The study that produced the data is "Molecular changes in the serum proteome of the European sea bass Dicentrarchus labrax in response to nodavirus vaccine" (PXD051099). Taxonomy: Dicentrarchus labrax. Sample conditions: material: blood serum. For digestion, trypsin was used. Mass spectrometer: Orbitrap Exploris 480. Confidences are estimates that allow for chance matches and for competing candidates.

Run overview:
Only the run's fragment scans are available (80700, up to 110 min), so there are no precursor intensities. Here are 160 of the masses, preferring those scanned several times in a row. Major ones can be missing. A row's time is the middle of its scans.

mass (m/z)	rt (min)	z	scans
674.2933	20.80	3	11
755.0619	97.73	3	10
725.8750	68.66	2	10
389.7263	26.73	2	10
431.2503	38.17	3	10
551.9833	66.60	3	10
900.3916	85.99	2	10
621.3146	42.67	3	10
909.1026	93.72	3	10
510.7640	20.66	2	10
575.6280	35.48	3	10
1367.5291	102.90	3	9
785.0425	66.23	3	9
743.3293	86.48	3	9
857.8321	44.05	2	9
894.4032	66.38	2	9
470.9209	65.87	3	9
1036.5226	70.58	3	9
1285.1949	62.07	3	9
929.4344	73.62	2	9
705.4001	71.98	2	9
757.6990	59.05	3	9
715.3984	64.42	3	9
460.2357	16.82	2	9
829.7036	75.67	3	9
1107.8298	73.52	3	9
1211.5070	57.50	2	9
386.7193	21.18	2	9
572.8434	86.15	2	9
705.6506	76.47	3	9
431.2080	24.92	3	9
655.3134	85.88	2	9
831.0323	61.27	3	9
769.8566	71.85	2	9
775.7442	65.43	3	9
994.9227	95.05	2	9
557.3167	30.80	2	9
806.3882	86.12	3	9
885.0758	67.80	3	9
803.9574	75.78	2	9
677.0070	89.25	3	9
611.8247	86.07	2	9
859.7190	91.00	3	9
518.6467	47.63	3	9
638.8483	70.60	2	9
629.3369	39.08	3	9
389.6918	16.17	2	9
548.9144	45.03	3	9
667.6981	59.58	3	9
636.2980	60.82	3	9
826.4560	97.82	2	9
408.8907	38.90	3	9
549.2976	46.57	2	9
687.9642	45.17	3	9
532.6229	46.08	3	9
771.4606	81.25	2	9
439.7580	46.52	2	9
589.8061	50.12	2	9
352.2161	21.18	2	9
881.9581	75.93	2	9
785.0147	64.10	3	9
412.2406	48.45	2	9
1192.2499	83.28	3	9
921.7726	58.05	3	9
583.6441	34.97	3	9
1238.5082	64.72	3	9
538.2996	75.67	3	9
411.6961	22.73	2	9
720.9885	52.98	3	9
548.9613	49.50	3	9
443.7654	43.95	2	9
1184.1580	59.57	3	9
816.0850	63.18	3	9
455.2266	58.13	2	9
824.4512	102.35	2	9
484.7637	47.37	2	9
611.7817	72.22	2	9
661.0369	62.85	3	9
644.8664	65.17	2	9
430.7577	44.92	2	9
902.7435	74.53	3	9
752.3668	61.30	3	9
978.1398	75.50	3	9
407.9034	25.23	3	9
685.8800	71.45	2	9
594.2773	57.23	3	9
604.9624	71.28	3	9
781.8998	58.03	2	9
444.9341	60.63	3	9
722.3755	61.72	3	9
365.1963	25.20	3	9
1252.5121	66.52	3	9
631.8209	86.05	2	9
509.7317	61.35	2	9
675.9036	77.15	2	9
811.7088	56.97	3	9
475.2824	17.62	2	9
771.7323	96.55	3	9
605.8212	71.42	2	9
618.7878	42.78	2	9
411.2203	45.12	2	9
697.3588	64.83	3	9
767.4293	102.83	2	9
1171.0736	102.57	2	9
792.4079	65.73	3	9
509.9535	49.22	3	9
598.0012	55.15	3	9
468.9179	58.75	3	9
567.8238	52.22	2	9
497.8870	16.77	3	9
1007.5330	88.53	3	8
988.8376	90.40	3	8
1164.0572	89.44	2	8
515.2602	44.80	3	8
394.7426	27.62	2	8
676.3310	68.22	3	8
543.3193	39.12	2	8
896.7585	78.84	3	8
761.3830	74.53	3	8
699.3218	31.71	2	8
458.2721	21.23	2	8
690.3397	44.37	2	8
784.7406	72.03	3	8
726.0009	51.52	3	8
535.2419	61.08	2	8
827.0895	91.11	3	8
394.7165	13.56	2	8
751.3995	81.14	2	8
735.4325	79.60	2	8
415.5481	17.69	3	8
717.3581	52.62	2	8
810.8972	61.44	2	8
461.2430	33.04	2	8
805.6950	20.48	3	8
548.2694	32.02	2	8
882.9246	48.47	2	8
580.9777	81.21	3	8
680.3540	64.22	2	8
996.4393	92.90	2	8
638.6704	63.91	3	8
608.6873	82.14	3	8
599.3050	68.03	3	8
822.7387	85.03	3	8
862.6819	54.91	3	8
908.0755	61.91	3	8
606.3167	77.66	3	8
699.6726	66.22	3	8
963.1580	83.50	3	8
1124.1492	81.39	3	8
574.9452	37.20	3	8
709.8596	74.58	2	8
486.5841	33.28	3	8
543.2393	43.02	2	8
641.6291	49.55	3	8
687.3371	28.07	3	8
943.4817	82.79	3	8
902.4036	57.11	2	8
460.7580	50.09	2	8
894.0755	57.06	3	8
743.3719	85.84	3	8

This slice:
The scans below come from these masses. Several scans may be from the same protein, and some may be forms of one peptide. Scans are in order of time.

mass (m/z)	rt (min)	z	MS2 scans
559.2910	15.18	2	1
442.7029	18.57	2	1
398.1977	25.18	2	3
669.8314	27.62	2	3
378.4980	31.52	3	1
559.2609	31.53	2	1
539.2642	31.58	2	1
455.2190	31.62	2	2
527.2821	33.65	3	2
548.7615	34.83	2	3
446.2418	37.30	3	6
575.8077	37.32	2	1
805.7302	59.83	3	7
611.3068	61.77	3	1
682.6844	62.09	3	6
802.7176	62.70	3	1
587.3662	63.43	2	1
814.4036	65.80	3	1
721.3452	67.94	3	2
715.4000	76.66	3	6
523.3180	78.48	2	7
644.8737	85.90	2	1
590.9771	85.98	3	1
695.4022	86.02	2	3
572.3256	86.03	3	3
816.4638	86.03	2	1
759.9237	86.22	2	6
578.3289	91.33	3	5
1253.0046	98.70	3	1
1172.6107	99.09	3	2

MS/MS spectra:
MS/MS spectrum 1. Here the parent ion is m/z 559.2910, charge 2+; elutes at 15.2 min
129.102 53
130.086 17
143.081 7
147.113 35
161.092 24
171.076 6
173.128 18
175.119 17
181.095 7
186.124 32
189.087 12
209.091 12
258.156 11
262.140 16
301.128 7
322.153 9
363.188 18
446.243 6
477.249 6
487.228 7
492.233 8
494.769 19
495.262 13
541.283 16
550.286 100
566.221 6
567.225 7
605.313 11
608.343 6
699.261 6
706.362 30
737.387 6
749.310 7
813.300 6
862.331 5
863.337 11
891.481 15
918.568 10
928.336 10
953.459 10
Fragment ions: 129.102 y1-H2O, 130.086 y1-NH3, 147.113 y1, 186.124 int(GK), 209.091 b2-H2O, 262.140 y2, 363.188 y3, 446.243 y8(2+), 492.233 y4, 494.769 y9(2+), 550.286 parent-H2O(2+), 605.313 y5, 608.343 b6-H2O, 706.362 y6, 737.387 b7-H2O, 891.481 y8, 953.459 b9-H2O
Leading candidate: EPGKTLETDK
Chance of being right: 0.99
Source protein: Alpha-2-macroglobulin (LOC127362165, A0A8P4G730)

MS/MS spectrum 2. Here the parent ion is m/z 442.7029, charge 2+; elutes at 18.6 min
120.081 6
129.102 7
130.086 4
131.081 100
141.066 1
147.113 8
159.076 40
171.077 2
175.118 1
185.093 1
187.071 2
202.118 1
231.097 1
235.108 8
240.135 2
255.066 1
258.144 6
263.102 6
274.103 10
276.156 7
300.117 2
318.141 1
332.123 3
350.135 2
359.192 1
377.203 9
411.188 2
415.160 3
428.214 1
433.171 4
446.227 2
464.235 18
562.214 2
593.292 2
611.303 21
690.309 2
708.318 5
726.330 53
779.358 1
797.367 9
Fragment ions: 120.081 F immonium, 129.102 y1-H2O, 130.086 y1-NH3, 131.081 a2, 141.066 b2-H2O, 147.113 y1, 159.076 b2, 187.071 int(AD), 231.097 int(TE), 235.108 int(FS), 258.144 y2-H2O, 263.102 int(DF), 274.103 b3, 276.156 y2, 332.123 int(DFS-H2O), 350.135 int(DFS), 359.192 y3-H2O, 377.203 y3, 446.227 y4-H2O, 464.235 y4, 593.292 y5-H2O, 611.303 y5, 708.318 y6-H2O, 726.330 y6, 779.358 y7-H2O, 797.367 y7
Leading candidate: SADFSTEK
Chance of being right: 0.99
Source protein: Alpha-2-macroglobulin (LOC127362165, A0A8P4G730)

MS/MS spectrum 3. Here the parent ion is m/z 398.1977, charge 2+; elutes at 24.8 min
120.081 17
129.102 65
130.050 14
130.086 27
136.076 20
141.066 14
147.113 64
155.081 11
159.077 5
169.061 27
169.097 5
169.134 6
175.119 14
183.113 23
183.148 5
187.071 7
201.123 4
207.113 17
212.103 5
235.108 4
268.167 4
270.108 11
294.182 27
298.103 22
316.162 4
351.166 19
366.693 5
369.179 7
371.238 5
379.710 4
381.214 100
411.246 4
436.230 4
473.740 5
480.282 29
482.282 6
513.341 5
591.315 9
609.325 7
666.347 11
Fragment ions: 120.081 F immonium, 129.102 y1-H2O, 130.086 y1-NH3, 147.113 y1, 159.077 a2, 169.061 b2-H2O, 187.071 b2, 207.113 int(SF-CO), 235.108 int(SF), 294.182 y2, 298.103 b3-H2O, 381.214 y3, 480.282 y4, 591.315 y5-H2O, 609.325 y5, 666.347 y6
Leading candidate: EGEVSFK
Chance of being right: 0.99
Source protein: Alpha-2-macroglobulin (LOC127362165, A0A8P4G730)

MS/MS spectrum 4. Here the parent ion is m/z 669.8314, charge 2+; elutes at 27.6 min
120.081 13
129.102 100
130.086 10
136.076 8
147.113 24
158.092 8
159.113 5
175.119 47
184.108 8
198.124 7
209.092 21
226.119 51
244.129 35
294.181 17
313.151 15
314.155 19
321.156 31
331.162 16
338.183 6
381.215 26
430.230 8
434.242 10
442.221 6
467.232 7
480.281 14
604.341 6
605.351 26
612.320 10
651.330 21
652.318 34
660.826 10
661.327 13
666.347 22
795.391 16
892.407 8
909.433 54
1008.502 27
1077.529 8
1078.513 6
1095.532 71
Compared with scan 3, the neutral mass is about 543.27 Da heavier. Recurring here: scan 3's y1, y2, y3, y4 and y6.
Fragment ions: 120.081 F immonium, 129.102 y1-H2O, 130.086 y1-NH3, 147.113 y1, 226.119 b2-H2O, 244.129 b2, 294.181 y2, 313.151 b3-H2O, 331.162 b3, 381.215 y3, 430.230 b4, 480.281 y4, 612.320 y11(2+), 660.826 parent-H2O(2+), 661.327 parent-H2O(2+)+i, 666.347 y6, 795.391 y7, 892.407 y8-NH3, 909.433 y8, 1008.502 y9, 1077.529 y10-H2O, 1078.513 y10-NH3, 1095.532 y10
Leading candidate: DKSVNEGEVSFK
Chance of being right: 0.99
Source protein: Alpha-2-macroglobulin (LOC127362165, A0A8P4G730)

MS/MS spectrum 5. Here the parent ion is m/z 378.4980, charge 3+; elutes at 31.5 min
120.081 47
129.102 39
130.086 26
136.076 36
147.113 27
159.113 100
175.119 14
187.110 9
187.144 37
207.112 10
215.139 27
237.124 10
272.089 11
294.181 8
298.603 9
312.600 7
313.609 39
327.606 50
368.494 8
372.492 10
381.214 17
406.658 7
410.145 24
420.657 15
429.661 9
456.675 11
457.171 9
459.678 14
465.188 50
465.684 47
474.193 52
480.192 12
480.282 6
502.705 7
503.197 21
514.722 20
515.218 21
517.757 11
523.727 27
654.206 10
Relative to scan 4, this peptide measures about 205.18 Da lighter. Shared peaks include scan 4's y1, y2, y3 and y4.
Fragment ions: 120.081 F immonium, 129.102 y1-H2O, 130.086 y1-NH3, 147.113 y1, 159.113 a2, 187.110 b2, 294.181 y2, 372.492 parent-H2O(3+), 381.214 y3, 465.188 y8-H2O(2+), 465.684 y8-NH3(2+), 474.193 y8(2+), 480.282 y4, 514.722 y9-H2O(2+), 515.218 y9-NH3(2+), 523.727 y9(2+), 654.206 b6
Leading candidate: SVNEGEVSFK plus a calcium ion in place of two protons (+37.947 Da), site not determined
Chance of being right: 0.90
Source protein: Alpha-2-macroglobulin (LOC127362165, A0A8P4G730)

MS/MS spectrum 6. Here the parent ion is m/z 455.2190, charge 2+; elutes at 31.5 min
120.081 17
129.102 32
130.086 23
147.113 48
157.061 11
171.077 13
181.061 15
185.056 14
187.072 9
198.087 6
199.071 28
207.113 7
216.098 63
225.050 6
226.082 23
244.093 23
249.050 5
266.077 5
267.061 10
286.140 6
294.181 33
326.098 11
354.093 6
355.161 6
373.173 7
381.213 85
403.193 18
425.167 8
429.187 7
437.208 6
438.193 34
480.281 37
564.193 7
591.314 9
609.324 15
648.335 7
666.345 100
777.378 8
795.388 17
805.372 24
Compared with scan 3, this peptide measures about 114.04 Da heavier. Shared peaks include that scan's y1, y2, y3, y4, y5 and y6.
Fragment ions: 120.081 F immonium, 129.102 y1-H2O, 130.086 y1-NH3, 147.113 y1, 187.072 int(EG), 216.098 a2, 226.082 b2-H2O, 244.093 b2, 286.140 int(GEV), 294.181 y2, 373.173 int(GEVS), 381.213 y3, 480.281 y4, 591.314 y5-H2O, 609.324 y5, 648.335 y6-H2O, 666.345 y6, 777.378 y7-H2O, 795.388 y7
Leading candidate: NEGEVSFK
Chance of being right: 0.99
Source protein: Alpha-2-macroglobulin (LOC127362165, A0A8P4G730)

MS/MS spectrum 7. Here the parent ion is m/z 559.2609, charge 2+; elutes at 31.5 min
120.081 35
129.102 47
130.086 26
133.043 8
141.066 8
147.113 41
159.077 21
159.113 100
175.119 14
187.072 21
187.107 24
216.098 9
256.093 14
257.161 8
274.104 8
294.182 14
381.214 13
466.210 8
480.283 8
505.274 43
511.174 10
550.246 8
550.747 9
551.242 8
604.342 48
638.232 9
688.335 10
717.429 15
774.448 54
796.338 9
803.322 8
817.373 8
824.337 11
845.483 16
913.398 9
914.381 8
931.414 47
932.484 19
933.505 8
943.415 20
Against scan 5, the neutral mass is about 15.96 Da lighter. The peaks in common include scan 5's b2, y1, y2, y3 and y4. Shifted by that mass, divided by the ion's charge: that scan's b6 to 638.232, y8(2+) to 466.210.
Fragment ions: 120.081 F immonium, 129.102 y1-H2O, 130.086 y1-NH3, 147.113 y1, 159.077 int(GE-CO), 159.113 a2, 187.072 int(GE), 187.107 b2, 294.182 y2, 381.214 y3, 466.210 y8(2+), 480.283 y4, 550.747 parent-NH3(2+), 638.232 b6, 817.373 y7, 824.337 b8, 913.398 y8-H2O, 914.381 y8-NH3, 931.414 y8
Leading candidate: SVNEGEVSFK and a sodium ion in place of a proton (+21.982 Da), position not fixed by the fragments
Chance of being right: 0.90
Source protein: Alpha-2-macroglobulin (LOC127362165, A0A8P4G730)

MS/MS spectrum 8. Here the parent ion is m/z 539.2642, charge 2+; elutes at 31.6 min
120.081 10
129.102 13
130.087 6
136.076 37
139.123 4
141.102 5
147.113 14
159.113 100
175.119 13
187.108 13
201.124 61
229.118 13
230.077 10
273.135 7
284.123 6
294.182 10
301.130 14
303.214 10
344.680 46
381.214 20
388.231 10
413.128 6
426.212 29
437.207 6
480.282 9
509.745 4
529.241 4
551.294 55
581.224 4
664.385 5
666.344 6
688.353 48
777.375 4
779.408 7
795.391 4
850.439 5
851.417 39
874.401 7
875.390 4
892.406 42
Relative to scan 7, the neutral mass is about 39.99 Da lighter. The peaks in common include that scan's b2, y1, y2, y3 and y4. Shifted by that mass: scan 7's y7 to 777.375.
Fragment ions: 120.081 F immonium, 129.102 y1-H2O, 130.087 y1-NH3, 147.113 y1, 159.113 a2, 187.108 b2, 284.123 b3-NH3, 294.182 y2, 381.214 y3, 437.207 y8-H2O(2+), 480.282 y4, 581.224 b6-NH3, 666.344 y6, 777.375 y7, 874.401 y8-NH3
Leading candidate: SVNE(-h2o)GEVSFK
Chance of being right: 0.60
Alternatives: S(-h2o)VNEGEVSFK (prob. 0.15); something else (prob. 0.25)
Source protein: Alpha-2-macroglobulin (LOC127362165, A0A8P4G730), if the peptide is right

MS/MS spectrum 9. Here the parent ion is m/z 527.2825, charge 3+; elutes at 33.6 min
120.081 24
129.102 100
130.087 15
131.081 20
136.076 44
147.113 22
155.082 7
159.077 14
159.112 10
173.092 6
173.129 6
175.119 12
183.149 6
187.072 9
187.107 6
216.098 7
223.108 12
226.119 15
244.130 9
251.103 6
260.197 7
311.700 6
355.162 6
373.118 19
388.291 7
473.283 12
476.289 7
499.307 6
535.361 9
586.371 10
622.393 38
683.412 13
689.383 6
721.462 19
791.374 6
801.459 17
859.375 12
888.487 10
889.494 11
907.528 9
Against scan 4, the neutral mass is about 241.18 Da heavier. The peaks in common include that scan's b2 and y1. Shifted by that mass: scan 4's y2 to 535.361 (y4 here), y3 to 622.393 (y5 here), y4 to 721.462 (y6 here), y6 to 907.528 (y8 here).
Fragment ions: 120.081 F immonium, 129.102 y1-H2O, 130.087 y1-NH3, 147.113 y1, 226.119 b2-H2O, 244.130 b2, 260.197 y2, 311.700 y5(2+), 388.291 y3, 476.289 int(SFKL), 535.361 y4, 622.393 y5, 721.462 y6, 859.375 b8, 907.528 y8
Leading candidate: DKSVNEGEVSFKLK
Chance of being right: 0.99
Source protein: Alpha-2-macroglobulin (LOC127362165, A0A8P4G730)
Apparently also in the isolation window: YSSQLLNAR (2+, m/z 526.28): 175.119 y1, 251.103 b2, 473.283 y4, 586.371 y5, 801.459 y7, 888.487 y8

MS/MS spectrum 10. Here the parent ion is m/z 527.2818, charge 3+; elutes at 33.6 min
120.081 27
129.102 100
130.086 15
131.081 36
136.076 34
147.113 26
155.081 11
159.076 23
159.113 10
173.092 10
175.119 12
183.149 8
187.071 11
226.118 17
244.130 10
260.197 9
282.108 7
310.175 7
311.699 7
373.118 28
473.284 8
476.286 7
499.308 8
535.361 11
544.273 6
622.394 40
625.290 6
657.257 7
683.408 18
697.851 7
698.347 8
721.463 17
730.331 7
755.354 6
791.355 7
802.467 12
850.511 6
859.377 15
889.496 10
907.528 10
Same precursor as scan 9 and at about the same time. Shared peaks include scan 9's b8, y1, y2, y4, y5, y5(2+), y6 and y8.
Fragment ions: 120.081 F immonium, 129.102 y1-H2O, 130.086 y1-NH3, 147.113 y1, 226.118 b2-H2O, 244.130 b2, 260.197 y2, 311.699 y5(2+), 476.286 int(SFKL), 535.361 y4, 544.273 b5, 622.394 y5, 721.463 y6, 730.331 b7, 850.511 y7, 859.377 b8, 907.528 y8
Leading candidate: DKSVNEGEVSFKLK
Chance of being right: 0.99
Source protein: Alpha-2-macroglobulin (LOC127362165, A0A8P4G730)

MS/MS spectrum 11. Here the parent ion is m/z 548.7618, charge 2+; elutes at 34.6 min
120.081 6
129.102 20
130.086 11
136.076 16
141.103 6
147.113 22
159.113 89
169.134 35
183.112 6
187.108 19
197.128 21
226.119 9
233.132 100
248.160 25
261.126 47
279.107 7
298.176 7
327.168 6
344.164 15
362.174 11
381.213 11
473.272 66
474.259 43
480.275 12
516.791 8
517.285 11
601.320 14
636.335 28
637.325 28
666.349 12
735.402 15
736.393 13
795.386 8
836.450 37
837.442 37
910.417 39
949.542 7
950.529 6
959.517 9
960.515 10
Against scan 7, the neutral mass is about 21.00 Da lighter. The peaks in common include that scan's b2, y1 and y3. Shifted by that mass: that scan's y8 to 910.417.
Fragment ions: 120.081 F immonium, 129.102 y1-H2O, 130.086 y1-NH3, 147.113 y1, 159.113 a2, 187.108 b2, 381.213 y3, 666.349 y6, 795.386 y7, 910.417 y8
Leading candidate: SVN(deam)EGEVSFK
Chance of being right: 0.99
Source protein: Alpha-2-macroglobulin (LOC127362165, A0A8P4G730)

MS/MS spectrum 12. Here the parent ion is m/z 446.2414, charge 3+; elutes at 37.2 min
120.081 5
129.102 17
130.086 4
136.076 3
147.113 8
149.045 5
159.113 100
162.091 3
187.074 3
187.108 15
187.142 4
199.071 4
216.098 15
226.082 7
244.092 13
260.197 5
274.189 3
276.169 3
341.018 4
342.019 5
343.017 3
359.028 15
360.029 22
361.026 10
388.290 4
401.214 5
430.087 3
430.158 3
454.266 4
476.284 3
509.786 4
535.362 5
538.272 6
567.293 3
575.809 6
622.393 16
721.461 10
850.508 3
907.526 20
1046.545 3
Compared with scan 10, the neutral mass is about 243.12 Da lighter. Recurring here: scan 10's y1, y2, y4, y5, y6, y7 and y8.
Fragment ions: 120.081 F immonium, 129.102 y1-H2O, 130.086 y1-NH3, 147.113 y1, 159.113 a2, 187.108 b2, 216.098 int(NE-CO), 226.082 int(NE-H2O), 244.092 int(NE), 260.197 y2, 276.169 int(FK), 388.290 y3, 430.158 int(NEGE), 454.266 y8(2+), 476.284 int(SFKL), 509.786 y9-H2O(2+), 535.362 y4, 567.293 y10-NH3(2+), 575.809 y10(2+), 622.393 y5, 721.461 y6, 850.508 y7, 907.526 y8
Leading candidate: SVNEGEVSFKLK
Chance of being right: 0.99
Source protein: Alpha-2-macroglobulin (LOC127362165, A0A8P4G730)

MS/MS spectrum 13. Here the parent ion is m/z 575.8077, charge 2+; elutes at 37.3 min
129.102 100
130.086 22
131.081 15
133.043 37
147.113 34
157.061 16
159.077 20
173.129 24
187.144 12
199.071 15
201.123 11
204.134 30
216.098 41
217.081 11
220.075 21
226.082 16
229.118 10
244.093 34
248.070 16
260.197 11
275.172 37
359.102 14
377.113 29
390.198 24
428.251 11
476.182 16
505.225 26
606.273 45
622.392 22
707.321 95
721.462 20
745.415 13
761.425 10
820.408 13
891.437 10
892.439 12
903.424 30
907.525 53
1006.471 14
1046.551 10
Compared with scan 12, this peptide measures about 186.10 Da lighter. The peaks in common include scan 12's y1, y2, y5, y6 and y8.
Fragment ions: 129.102 y1-H2O, 130.086 y1-NH3, 147.113 y1, 216.098 a2, 226.082 b2-H2O, 244.093 b2, 260.197 y2, 622.392 y5, 721.462 y6, 907.525 y8
Leading candidate: NEGEVSFKLK
Chance of being right: 0.99
Source protein: Alpha-2-macroglobulin (LOC127362165, A0A8P4G730)

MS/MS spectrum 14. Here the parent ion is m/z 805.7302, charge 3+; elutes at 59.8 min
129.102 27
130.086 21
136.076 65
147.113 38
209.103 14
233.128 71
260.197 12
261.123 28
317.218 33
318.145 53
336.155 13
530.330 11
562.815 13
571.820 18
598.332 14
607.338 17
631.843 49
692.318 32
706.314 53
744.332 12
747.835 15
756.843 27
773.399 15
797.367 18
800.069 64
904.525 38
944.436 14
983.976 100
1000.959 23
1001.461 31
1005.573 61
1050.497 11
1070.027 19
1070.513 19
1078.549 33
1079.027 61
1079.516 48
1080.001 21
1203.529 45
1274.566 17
Fragment ions: 136.076 Y immonium, 318.145 b3-H2O, 336.155 b3, 631.843 y10(2+), 800.069 parent-NH3(3+), 983.976 y16(2+)
Leading candidate: ATYIPYEAEDPVEC(cam)LHVRPR
Chance of being right: 0.60
Alternatives: something else (prob. 0.40)
Source protein: Alpha-2-macroglobulin (LOC127362165, A0A8P4G730), if the peptide is right

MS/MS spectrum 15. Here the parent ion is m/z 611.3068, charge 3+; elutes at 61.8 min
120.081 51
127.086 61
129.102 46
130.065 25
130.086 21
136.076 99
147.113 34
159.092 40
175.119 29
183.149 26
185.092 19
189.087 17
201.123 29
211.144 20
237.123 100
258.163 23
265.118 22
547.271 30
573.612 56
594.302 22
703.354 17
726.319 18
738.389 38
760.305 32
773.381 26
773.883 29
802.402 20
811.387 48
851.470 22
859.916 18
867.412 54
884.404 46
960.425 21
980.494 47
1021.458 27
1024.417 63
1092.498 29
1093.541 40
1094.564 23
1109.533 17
Fragment ions: 120.081 F immonium, 129.102 y1-H2O, 130.086 y1-NH3, 147.113 y1, 183.149 a2, 211.144 b2, 573.612 y16(3+), 703.354 y13(2+), 811.387 y15(2+), 859.916 y16(2+), 884.404 y8, 1021.458 y9, 1092.498 y10
Leading candidate: LPSETVIAHSADFSTEK
Chance of being right: 0.99
Source protein: Alpha-2-macroglobulin (LOC127362165, A0A8P4G730)

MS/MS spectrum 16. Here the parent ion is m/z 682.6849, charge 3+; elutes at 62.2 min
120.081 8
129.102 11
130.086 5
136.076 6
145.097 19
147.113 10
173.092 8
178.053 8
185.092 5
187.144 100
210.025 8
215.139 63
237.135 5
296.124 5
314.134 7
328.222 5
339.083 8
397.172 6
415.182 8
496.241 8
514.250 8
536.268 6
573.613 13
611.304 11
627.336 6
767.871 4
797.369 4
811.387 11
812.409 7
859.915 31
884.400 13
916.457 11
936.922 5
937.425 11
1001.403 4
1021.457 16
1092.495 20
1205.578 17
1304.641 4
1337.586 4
Compared with scan 15, the neutral mass is about 214.13 Da heavier. The peaks in common include scan 15's y1, y8, y9, y10, y15(2+), y16(2+) and y16(3+).
Fragment ions: 120.081 F immonium, 129.102 y1-H2O, 130.086 y1-NH3, 147.113 y1, 185.092 int(PS), 187.144 a2, 215.139 b2, 296.124 int(PSE-H2O), 314.134 int(PSE), 328.222 b3, 415.182 int(PSET), 514.250 int(PSETV), 573.613 y16(3+), 611.304 y5, 627.336 int(PSETVI), 767.871 y14(2+), 797.369 y7, 811.387 y15(2+), 859.915 y16(2+), 884.400 y8, 916.457 y17(2+), 1021.457 y9, 1092.495 y10, 1205.578 y11, 1304.641 y12
Leading candidate: TILPSETVIAHSADFSTEK
Chance of being right: 0.99
Source protein: Alpha-2-macroglobulin (LOC127362165, A0A8P4G730)

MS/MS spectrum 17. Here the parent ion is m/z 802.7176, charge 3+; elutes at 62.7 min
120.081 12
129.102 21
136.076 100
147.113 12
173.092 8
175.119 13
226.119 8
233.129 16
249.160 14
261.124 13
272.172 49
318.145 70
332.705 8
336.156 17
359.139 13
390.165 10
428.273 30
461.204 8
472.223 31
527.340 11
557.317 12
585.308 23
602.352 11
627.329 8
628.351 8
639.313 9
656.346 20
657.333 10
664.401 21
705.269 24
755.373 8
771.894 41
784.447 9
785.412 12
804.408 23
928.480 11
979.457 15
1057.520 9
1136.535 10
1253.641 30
Fragment ions: 136.076 Y immonium, 173.092 b2, 175.119 y1, 233.129 int(PY-CO), 261.124 int(PY), 272.172 y2, 318.145 b3-H2O, 332.705 y5(2+), 336.156 b3, 390.165 int(PYE), 428.273 y3, 461.204 int(PYEA), 527.340 y4, 627.329 y10(2+), 664.401 y5, 705.269 int(PYEAED), 928.480 y7, 979.457 y16(2+), 1057.520 y8, 1253.641 y10
Leading candidate: ATYIPYEAEDPVEC(triox)LHVRPR
Chance of being right: 0.85
Alternatives: something else (prob. 0.15)
Source protein: Alpha-2-macroglobulin (LOC127362165, A0A8P4G730)

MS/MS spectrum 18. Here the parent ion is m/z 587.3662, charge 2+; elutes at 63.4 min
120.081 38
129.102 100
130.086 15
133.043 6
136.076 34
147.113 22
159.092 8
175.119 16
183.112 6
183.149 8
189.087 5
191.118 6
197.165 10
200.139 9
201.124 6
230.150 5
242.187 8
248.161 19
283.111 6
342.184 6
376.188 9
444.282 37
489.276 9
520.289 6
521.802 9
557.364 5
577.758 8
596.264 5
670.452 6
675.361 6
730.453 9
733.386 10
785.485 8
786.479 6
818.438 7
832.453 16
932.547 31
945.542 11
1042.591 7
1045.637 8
Fragment ions: 120.081 F immonium, 129.102 y1-H2O, 130.086 y1-NH3, 147.113 y1, 230.150 y2-H2O, 242.187 b2, 248.161 y2, 376.188 int(IFD), 444.282 y4, 489.276 int(IFDL), 557.364 y5, 670.452 y6, 730.453 b6, 785.485 y7, 932.547 y8, 1045.637 y9
Leading candidate: KIFDLLPVTK
Chance of being right: 0.99
Source protein: Alpha-2-macroglobulin (LOC127362165, A0A8P4G730)

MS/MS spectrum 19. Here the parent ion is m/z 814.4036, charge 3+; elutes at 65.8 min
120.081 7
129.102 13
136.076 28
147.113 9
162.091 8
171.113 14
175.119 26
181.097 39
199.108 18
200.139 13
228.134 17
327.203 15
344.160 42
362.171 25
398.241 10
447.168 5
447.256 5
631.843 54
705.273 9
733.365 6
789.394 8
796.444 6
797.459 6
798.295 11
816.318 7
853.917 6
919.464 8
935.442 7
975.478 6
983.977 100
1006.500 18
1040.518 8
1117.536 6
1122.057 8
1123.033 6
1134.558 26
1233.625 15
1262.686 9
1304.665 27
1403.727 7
Fragment ions: 136.076 Y immonium, 171.113 a2, 175.119 y1, 181.097 b2-H2O, 199.108 b2, 344.160 b3-H2O, 362.171 b3, 631.843 y10(2+), 705.273 int(PYEAED), 789.394 y13(2+), 853.917 y14(2+), 935.442 b8, 983.977 y16(2+), 1040.518 y17(2+), 1122.057 y18(2+), 1262.686 y10
Leading candidate: (+26)-ATYIPYEAEDPVEC(cam)LHVRPR
Chance of being right: 0.40
Alternatives: something else (prob. 0.60)
Source protein: Alpha-2-macroglobulin (LOC127362165, A0A8P4G730), if the peptide is right

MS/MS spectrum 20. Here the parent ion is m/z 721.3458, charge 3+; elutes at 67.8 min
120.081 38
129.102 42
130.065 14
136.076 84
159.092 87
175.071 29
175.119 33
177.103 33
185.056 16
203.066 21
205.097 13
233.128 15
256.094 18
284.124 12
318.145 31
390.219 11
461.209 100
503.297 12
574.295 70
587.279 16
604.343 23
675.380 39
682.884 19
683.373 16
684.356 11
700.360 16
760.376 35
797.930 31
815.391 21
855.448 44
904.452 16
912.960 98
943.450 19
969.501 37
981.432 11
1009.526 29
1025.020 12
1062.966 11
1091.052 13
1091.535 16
Relative to scan 17, the neutral mass is about 244.12 Da lighter. Shared peaks include that scan's y1. Shifted by that mass: scan 17's y7 to 684.356 (y5 here), y10 to 1009.526 (y8 here).
Fragment ions: 136.076 Y immonium, 175.119 y1, 318.145 b3-H2O, 684.356 y5, 1009.526 y8
Leading candidate: ATYIPYEAEDPVEC(cam)LHVR
Chance of being right: 0.60
Alternatives: something else (prob. 0.40)
Source protein: Alpha-2-macroglobulin (LOC127362165, A0A8P4G730), if the peptide is right

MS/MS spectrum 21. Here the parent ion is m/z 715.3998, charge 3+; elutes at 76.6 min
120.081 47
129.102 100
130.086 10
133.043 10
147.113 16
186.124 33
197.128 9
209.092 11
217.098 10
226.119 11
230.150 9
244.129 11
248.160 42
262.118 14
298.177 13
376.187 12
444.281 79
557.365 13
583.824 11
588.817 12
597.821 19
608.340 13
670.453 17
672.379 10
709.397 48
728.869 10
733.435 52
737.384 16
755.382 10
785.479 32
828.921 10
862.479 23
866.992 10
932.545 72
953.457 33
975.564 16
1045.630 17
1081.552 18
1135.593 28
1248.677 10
Against scan 18, the neutral mass is about 970.46 Da heavier. The peaks in common include scan 18's y1, y2, y4, y5, y6, y7, y8 and y9.
Fragment ions: 120.081 F immonium, 129.102 y1-H2O, 130.086 y1-NH3, 147.113 y1, 186.124 int(GK), 197.128 int(PV), 209.092 b2-H2O, 230.150 y2-H2O, 244.129 int(DK), 248.160 y2, 298.177 int(PVT), 376.187 int(IFD), 444.281 y4, 557.365 y5, 597.821 b11-H2O(2+), 608.340 b6-H2O, 670.453 y6, 709.397 parent-H2O(3+), 728.869 b13-H2O(2+), 737.384 b7-H2O, 785.479 y7, 866.992 y15(2+), 932.545 y8, 953.457 b9-H2O, 1045.630 y9, 1081.552 b10-H2O
Leading candidate: EPGKTLETDKIFDLLPVTK
Chance of being right: 0.99
Source protein: Alpha-2-macroglobulin (LOC127362165, A0A8P4G730)

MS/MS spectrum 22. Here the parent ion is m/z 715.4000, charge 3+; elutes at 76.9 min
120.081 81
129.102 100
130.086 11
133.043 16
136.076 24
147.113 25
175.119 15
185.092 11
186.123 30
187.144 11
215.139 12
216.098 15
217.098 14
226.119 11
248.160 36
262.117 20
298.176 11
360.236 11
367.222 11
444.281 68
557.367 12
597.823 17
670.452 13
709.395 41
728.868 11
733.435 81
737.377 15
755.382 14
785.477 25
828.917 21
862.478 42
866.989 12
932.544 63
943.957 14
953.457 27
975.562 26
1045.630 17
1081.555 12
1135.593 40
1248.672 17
The same precursor as scan 21 and at about the same time. Recurring here: scan 21's y2, y4, y5, y6, y7, y8, y9 and y15(2+).
Fragment ions: 120.081 F immonium, 129.102 y1-H2O, 130.086 y1-NH3, 147.113 y1, 186.123 int(GK), 187.144 int(TL-CO), 215.139 int(TL), 248.160 y2, 298.176 int(PVT), 444.281 y4, 557.367 y5, 597.823 b11-H2O(2+), 670.452 y6, 709.395 parent-H2O(3+), 728.868 b13-H2O(2+), 737.377 b7-H2O, 785.477 y7, 866.989 y15(2+), 932.544 y8, 953.457 b9-H2O, 1045.630 y9, 1081.555 b10-H2O
Leading candidate: EPGKTLETDKIFDLLPVTK
Chance of being right: 0.99
Source protein: Alpha-2-macroglobulin (LOC127362165, A0A8P4G730)

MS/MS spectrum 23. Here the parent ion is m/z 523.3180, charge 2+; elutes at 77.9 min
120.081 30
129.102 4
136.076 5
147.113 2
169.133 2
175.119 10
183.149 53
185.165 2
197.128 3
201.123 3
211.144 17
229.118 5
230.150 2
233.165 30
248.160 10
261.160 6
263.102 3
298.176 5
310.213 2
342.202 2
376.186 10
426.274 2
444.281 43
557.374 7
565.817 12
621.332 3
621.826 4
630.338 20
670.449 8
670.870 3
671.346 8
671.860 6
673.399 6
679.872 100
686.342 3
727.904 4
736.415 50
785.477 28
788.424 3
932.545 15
Against scan 18, this peptide measures about 128.10 Da lighter. Shared peaks include that scan's y1, y2, y4, y6, y7 and y8.
Fragment ions: 120.081 F immonium, 129.102 y1-H2O, 147.113 y1, 230.150 y2-H2O, 233.165 a2, 248.160 y2, 261.160 b2, 298.176 int(PVT), 310.213 int(LPV), 342.202 int(DLL), 376.186 b3, 426.274 y4-H2O, 444.281 y4, 670.449 y6, 785.477 y7, 932.545 y8
Leading candidate: IFDLLPVTK
Chance of being right: 0.99
Source protein: Alpha-2-macroglobulin (LOC127362165, A0A8P4G730)

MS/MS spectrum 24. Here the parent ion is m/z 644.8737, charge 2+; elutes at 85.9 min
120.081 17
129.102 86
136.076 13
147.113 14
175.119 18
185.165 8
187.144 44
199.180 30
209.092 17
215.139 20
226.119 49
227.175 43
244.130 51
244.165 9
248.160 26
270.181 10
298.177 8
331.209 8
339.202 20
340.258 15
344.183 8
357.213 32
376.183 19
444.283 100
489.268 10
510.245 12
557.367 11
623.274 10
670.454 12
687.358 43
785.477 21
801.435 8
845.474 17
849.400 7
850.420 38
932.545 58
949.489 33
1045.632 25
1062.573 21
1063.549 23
Relative to scan 18, the neutral mass is about 115.01 Da heavier. Shared peaks include scan 18's y1, y2, y4, y5, y6, y7, y8 and y9. Shifted by that mass: that scan's b6 to 845.474 (b7 here).
Fragment ions: 120.081 F immonium, 129.102 y1-H2O, 147.113 y1, 199.180 int(LL-CO), 226.119 b2-H2O, 227.175 int(LL), 244.130 b2, 248.160 y2, 270.181 y5-H2O(2+), 298.177 int(PVT), 339.202 b3-H2O, 357.213 b3, 444.283 y4, 489.268 int(IFDL), 557.367 y5, 670.454 y6, 785.477 y7, 845.474 b7, 932.545 y8, 1045.632 y9
Leading candidate: DKIFDLLPVTK
Chance of being right: 0.90
Source protein: Alpha-2-macroglobulin (LOC127362165, A0A8P4G730)

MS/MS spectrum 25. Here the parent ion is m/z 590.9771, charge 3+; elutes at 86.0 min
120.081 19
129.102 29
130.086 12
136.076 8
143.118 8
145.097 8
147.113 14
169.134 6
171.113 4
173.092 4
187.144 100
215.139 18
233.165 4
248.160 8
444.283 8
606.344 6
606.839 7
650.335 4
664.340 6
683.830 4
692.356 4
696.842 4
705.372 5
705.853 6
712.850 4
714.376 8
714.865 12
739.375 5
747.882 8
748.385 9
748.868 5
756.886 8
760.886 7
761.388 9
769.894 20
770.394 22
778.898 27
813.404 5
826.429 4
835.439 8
Against scan 21, the neutral mass is about 373.27 Da lighter. The peaks in common include that scan's y1, y2 and y4.
Fragment ions: 120.081 F immonium, 129.102 y1-H2O, 130.086 y1-NH3, 147.113 y1, 187.144 a2, 215.139 b2, 248.160 y2, 444.283 y4, 606.344 y10(2+), 705.372 y12-H2O(2+), 712.850 b12(2+), 714.376 y12(2+), 769.894 y13-H2O(2+), 770.394 y13-H2O(2+)+i, 778.898 y13(2+), 826.429 y14-H2O(2+), 835.439 y14(2+)
Leading candidate: TLETDKIFDLLPVTK and a calcium ion in place of two protons (+37.947 Da), position not fixed by the fragments
Chance of being right: 0.90
Source protein: Alpha-2-macroglobulin (LOC127362165, A0A8P4G730)

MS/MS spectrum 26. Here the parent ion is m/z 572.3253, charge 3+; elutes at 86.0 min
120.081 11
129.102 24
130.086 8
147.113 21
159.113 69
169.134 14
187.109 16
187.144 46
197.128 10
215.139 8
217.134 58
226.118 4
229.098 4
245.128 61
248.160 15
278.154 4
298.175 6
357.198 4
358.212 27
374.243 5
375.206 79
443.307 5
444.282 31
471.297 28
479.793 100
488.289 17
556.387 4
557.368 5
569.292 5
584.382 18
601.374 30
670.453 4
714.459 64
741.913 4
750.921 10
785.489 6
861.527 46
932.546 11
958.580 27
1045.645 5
Fragment ions: 120.081 F immonium, 129.102 y1-H2O, 130.086 y1-NH3, 147.113 y1, 187.144 a2, 197.128 b2-H2O, 215.139 b2, 248.160 y2, 298.175 int(PVT), 444.282 y4, 557.368 y5, 670.453 y6, 741.913 y13-H2O(2+), 750.921 y13(2+), 785.489 y7, 932.546 y8, 1045.645 y9
Leading candidate: TLET(-h2o)DKIFDLLPVTK
Chance of being right: 0.45
Alternatives: TLETD(-h2o)KIFDLLPVTK (prob. 0.25); TLE(-h2o)TDKIFDLLPVTK (prob. 0.15); something else (prob. 0.15)
Source protein: Alpha-2-macroglobulin (LOC127362165, A0A8P4G730)

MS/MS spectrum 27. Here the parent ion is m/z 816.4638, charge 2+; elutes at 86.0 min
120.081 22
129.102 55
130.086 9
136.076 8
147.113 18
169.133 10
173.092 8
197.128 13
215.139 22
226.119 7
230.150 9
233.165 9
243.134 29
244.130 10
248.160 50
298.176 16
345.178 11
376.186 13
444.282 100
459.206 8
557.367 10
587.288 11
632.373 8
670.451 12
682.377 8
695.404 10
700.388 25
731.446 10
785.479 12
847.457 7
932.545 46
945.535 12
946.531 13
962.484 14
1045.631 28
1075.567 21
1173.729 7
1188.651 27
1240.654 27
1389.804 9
Compared with scan 24, this peptide measures about 343.18 Da heavier. The peaks in common include scan 24's y1, y2, y4, y5, y6, y7, y8 and y9. Shifted by that mass: that scan's b3 to 700.388 (b6 here), b7 to 1188.651 (b10 here).
Fragment ions: 120.081 F immonium, 129.102 y1-H2O, 130.086 y1-NH3, 147.113 y1, 169.133 int(PV-CO), 197.128 int(PV), 215.139 a2, 230.150 y2-H2O, 243.134 b2, 244.130 int(DK), 248.160 y2, 298.176 int(PVT), 345.178 int(TDK), 376.186 int(IFD), 444.282 y4, 459.206 b4, 557.367 y5, 670.451 y6, 682.377 b6-H2O, 695.404 y12(2+), 700.388 b6, 785.479 y7, 847.457 b7, 932.545 y8, 962.484 b8, 1045.631 y9, 1075.567 b9, 1173.729 y10, 1188.651 b10, 1389.804 y12
Leading candidate: LETDKIFDLLPVTK
Chance of being right: 0.99
Source protein: Alpha-2-macroglobulin (LOC127362165, A0A8P4G730)

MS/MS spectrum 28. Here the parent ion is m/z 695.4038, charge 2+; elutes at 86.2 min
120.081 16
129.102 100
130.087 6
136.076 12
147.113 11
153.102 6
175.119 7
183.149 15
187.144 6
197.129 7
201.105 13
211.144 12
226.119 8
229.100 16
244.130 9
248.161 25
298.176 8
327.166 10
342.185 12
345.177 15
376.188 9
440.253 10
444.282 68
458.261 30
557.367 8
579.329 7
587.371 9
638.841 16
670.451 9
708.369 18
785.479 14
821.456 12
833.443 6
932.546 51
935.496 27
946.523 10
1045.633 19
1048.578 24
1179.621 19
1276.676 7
Compared with scan 24, the neutral mass is about 101.06 Da heavier. Shared peaks include scan 24's y1, y2, y4, y5, y6, y7, y8 and y9. Moved by the same mass: scan 24's b7 to 946.523 (b8 here).
Fragment ions: 120.081 F immonium, 129.102 y1-H2O, 130.087 y1-NH3, 147.113 y1, 183.149 int(LP-CO), 197.129 int(PV), 211.144 int(LP), 244.130 int(DK), 248.161 y2, 298.176 int(PVT), 327.166 b3-H2O, 345.177 b3, 376.188 int(IFD), 440.253 b4-H2O, 444.282 y4, 458.261 b4, 557.367 y5, 587.371 y10(2+), 670.451 y6, 785.479 y7, 833.443 b7, 932.546 y8, 946.523 b8, 1045.633 y9
Leading candidate: TDKIFDLLPVTK
Chance of being right: 0.99
Source protein: Alpha-2-macroglobulin (LOC127362165, A0A8P4G730)

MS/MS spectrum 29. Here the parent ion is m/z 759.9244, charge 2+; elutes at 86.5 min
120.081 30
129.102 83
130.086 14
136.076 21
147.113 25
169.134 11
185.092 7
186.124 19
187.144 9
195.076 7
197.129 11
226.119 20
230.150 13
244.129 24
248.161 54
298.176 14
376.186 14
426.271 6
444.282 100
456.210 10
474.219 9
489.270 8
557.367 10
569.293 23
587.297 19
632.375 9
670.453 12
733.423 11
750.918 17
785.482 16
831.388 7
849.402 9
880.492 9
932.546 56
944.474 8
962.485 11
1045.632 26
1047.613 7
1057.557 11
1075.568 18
Against scan 27, the neutral mass is about 113.08 Da lighter. Shared peaks include that scan's y1, y2, y4, y5, y6, y7, y8 and y9. Shifted by that mass: that scan's b8 to 849.402 (b7 here), b9 to 962.485 (b8 here), b10 to 1075.568 (b9 here).
Fragment ions: 120.081 F immonium, 129.102 y1-H2O, 130.086 y1-NH3, 147.113 y1, 169.134 int(PV-CO), 197.129 int(PV), 230.150 y2-H2O, 244.129 int(DK), 248.161 y2, 298.176 int(PVT), 376.186 int(IFD), 426.271 y4-H2O, 444.282 y4, 456.210 b4-H2O, 474.219 b4, 489.270 int(IFDL), 557.367 y5, 569.293 b5-H2O, 670.453 y6, 750.918 parent-H2O(2+), 785.482 y7, 831.388 b7-H2O, 849.402 b7, 932.546 y8, 944.474 b8-H2O, 962.485 b8, 1045.632 y9, 1057.557 b9-H2O, 1075.568 b9
Leading candidate: ETDKIFDLLPVTK
Chance of being right: 0.99
Source protein: Alpha-2-macroglobulin (LOC127362165, A0A8P4G730)

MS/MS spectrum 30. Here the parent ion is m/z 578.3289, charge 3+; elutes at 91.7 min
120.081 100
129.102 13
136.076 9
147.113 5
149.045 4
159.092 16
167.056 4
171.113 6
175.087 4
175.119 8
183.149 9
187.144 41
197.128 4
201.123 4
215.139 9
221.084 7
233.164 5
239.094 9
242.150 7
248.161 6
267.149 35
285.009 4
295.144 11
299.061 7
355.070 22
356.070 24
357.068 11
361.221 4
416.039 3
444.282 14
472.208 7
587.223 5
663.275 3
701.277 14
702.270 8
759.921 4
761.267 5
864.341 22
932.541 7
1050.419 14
Against scan 25, the neutral mass is about 37.94 Da lighter. The peaks in common include scan 25's b2, y1, y2 and y4. Shifted by that mass, divided by the ion's charge: that scan's y13(2+) to 759.921.
Fragment ions: 120.081 F immonium, 129.102 y1-H2O, 147.113 y1, 187.144 a2, 197.128 b2-H2O, 215.139 b2, 248.161 y2, 444.282 y4, 759.921 y13(2+), 932.541 y8
Leading candidate: TLETDKIFDLLPVTK
Chance of being right: 0.90
Source protein: Alpha-2-macroglobulin (LOC127362165, A0A8P4G730)
Apparently also in the isolation window: FFLGAFWYNDC(cam)HR (3+, m/z 578.26): 175.119 y1, 295.144 b2, 472.208 y3, 701.277 y5, 864.341 y6, 1050.419 y7

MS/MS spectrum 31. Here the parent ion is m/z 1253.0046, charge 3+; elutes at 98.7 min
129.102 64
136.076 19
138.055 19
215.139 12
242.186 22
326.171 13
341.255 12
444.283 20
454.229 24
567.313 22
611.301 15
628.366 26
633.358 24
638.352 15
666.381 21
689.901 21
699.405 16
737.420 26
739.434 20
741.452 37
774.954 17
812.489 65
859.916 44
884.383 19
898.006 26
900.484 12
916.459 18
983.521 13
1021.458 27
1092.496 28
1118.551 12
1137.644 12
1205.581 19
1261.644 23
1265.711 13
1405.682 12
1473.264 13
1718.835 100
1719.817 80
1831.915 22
Against scan 16, this peptide measures about 1710.96 Da heavier. Recurring here: scan 16's y5, y9, y10, y11, y16(2+) and y17(2+).
Fragment ions: 129.102 y1-H2O, 136.076 Y immonium, 215.139 int(TI), 242.186 b2, 326.171 int(PEV), 341.255 b3, 454.229 int(PEVQ), 567.313 int(PEVQI), 611.301 y5, 628.366 b6, 633.358 b12(2+), 666.381 int(PEVQIV), 689.901 b13(2+), 739.434 b14(2+), 741.452 b7, 774.954 b15(2+), 812.489 b8, 859.916 y16(2+), 898.006 b17-H2O(2+), 916.459 y17(2+), 1021.458 y9, 1092.496 y10, 1137.644 b11, 1205.581 y11, 1265.711 b12, 1473.264 y27(2+), 1718.835 y16, 1831.915 y17
Leading candidate: LKVSAEIAPEVQIVAYTILPSETVIAHSADFSTEK
Chance of being right: 0.99
Source protein: Alpha-2-macroglobulin (LOC127362165, A0A8P4G730)

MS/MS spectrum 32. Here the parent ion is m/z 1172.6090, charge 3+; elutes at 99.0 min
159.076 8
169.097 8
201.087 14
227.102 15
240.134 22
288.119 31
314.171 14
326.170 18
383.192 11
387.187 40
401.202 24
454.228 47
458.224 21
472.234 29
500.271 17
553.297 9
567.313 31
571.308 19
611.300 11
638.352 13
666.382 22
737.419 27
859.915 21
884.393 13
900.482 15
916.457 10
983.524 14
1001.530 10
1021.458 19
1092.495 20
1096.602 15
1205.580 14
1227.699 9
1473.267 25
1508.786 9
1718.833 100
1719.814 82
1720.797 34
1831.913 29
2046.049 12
Against scan 31, this peptide measures about 241.19 Da lighter. Recurring here: scan 31's y9, y10, y11, y16, y16(2+), y17, y17(2+) and y27(2+). Shifted by that mass: scan 31's b6 to 387.187 (b4 here), b7 to 500.271 (b5 here), b8 to 571.308 (b6 here).
Fragment ions: 159.076 int(SA), 169.097 b2-H2O, 201.087 int(AE), 227.102 int(PE), 240.134 b3-H2O, 288.119 int(SAE), 314.171 int(AEI), 326.170 int(PEV), 387.187 b4, 401.202 int(SAEI), 454.228 int(PEVQ), 500.271 b5, 553.297 b6-H2O, 567.313 int(PEVQI), 571.308 b6, 611.300 y5, 666.382 int(PEVQIV), 859.915 y16(2+), 884.393 y8, 916.457 y17(2+), 1021.458 y9, 1092.495 y10, 1205.580 y11, 1473.267 y27(2+), 1508.786 y28(2+), 1718.833 y16, 1831.913 y17, 2046.049 y19
Leading candidate: VSAEIAPEVQIVAYTILPSETVIAHSADFSTEK
Chance of being right: 0.90
Source protein: Alpha-2-macroglobulin (LOC127362165, A0A8P4G730)

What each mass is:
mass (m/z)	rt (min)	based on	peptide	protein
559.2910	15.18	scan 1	EPGKTLETDK	Alpha-2-macroglobulin (A0A8P4G730)
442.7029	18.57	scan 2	SADFSTEK	Alpha-2-macroglobulin (A0A8P4G730)
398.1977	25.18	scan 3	EGEVSFK	Alpha-2-macroglobulin (A0A8P4G730)
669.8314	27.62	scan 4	DKSVNEGEVSFK	Alpha-2-macroglobulin (A0A8P4G730)
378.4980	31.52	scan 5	SVNEGEVSFK, carrying a calcium ion in place of two protons (+37.947 Da) at an undetermined site	Alpha-2-macroglobulin (A0A8P4G730)
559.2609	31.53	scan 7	SVNEGEVSFK + a sodium ion in place of a proton (+21.982 Da) (site open)	Alpha-2-macroglobulin (A0A8P4G730)
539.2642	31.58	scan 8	SVNE(-h2o)GEVSFK (uncertain)	Alpha-2-macroglobulin (A0A8P4G730), if the peptide is right
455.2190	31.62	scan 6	NEGEVSFK	Alpha-2-macroglobulin (A0A8P4G730)
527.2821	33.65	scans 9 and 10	DKSVNEGEVSFKLK	Alpha-2-macroglobulin (A0A8P4G730)
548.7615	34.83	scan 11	SVN(deam)EGEVSFK	Alpha-2-macroglobulin (A0A8P4G730)
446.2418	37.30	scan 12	SVNEGEVSFKLK	Alpha-2-macroglobulin (A0A8P4G730)
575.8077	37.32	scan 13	NEGEVSFKLK	Alpha-2-macroglobulin (A0A8P4G730)
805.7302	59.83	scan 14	ATYIPYEAEDPVEC(cam)LHVRPR (uncertain)	Alpha-2-macroglobulin (A0A8P4G730), if the peptide is right
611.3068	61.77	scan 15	LPSETVIAHSADFSTEK	Alpha-2-macroglobulin (A0A8P4G730)
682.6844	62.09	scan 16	TILPSETVIAHSADFSTEK	Alpha-2-macroglobulin (A0A8P4G730)
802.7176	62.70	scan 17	ATYIPYEAEDPVEC(triox)LHVRPR	Alpha-2-macroglobulin (A0A8P4G730)
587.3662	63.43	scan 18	KIFDLLPVTK	Alpha-2-macroglobulin (A0A8P4G730)
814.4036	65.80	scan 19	(+26)-ATYIPYEAEDPVEC(cam)LHVRPR (only a guess)	Alpha-2-macroglobulin (A0A8P4G730), if the peptide is right
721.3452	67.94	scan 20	ATYIPYEAEDPVEC(cam)LHVR (uncertain)	Alpha-2-macroglobulin (A0A8P4G730), if the peptide is right
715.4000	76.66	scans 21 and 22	EPGKTLETDKIFDLLPVTK	Alpha-2-macroglobulin (A0A8P4G730)
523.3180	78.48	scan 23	IFDLLPVTK	Alpha-2-macroglobulin (A0A8P4G730)
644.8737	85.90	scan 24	DKIFDLLPVTK	Alpha-2-macroglobulin (A0A8P4G730)
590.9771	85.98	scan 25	TLETDKIFDLLPVTK + a calcium ion in place of two protons (+37.947 Da) (site open)	Alpha-2-macroglobulin (A0A8P4G730)
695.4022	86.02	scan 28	TDKIFDLLPVTK	Alpha-2-macroglobulin (A0A8P4G730)
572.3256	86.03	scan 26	TLET(-h2o)DKIFDLLPVTK (site uncertain)	Alpha-2-macroglobulin (A0A8P4G730)
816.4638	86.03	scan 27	LETDKIFDLLPVTK	Alpha-2-macroglobulin (A0A8P4G730)
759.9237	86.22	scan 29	ETDKIFDLLPVTK	Alpha-2-macroglobulin (A0A8P4G730)
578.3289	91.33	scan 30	TLETDKIFDLLPVTK	Alpha-2-macroglobulin (A0A8P4G730)
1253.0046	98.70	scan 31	LKVSAEIAPEVQIVAYTILPSETVIAHSADFSTEK	Alpha-2-macroglobulin (A0A8P4G730)
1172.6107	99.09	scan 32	VSAEIAPEVQIVAYTILPSETVIAHSADFSTEK	Alpha-2-macroglobulin (A0A8P4G730)

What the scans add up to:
- Scans 1, 2, 3, 4, 5, 6, 7, 9, 10, 11, 12, 13, 15, 16, 17, 18, 21, 22, 23, 24, 25, 26, 27, 28, 29, 30, 31 and 32: 22 peptides of Alpha-2-macroglobulin (LOC127362165, A0A8P4G730). These scans cover residues 527-573 and 619-657 of its 1460 residues. Scans 8, 14, 19 and 20 may belong here too.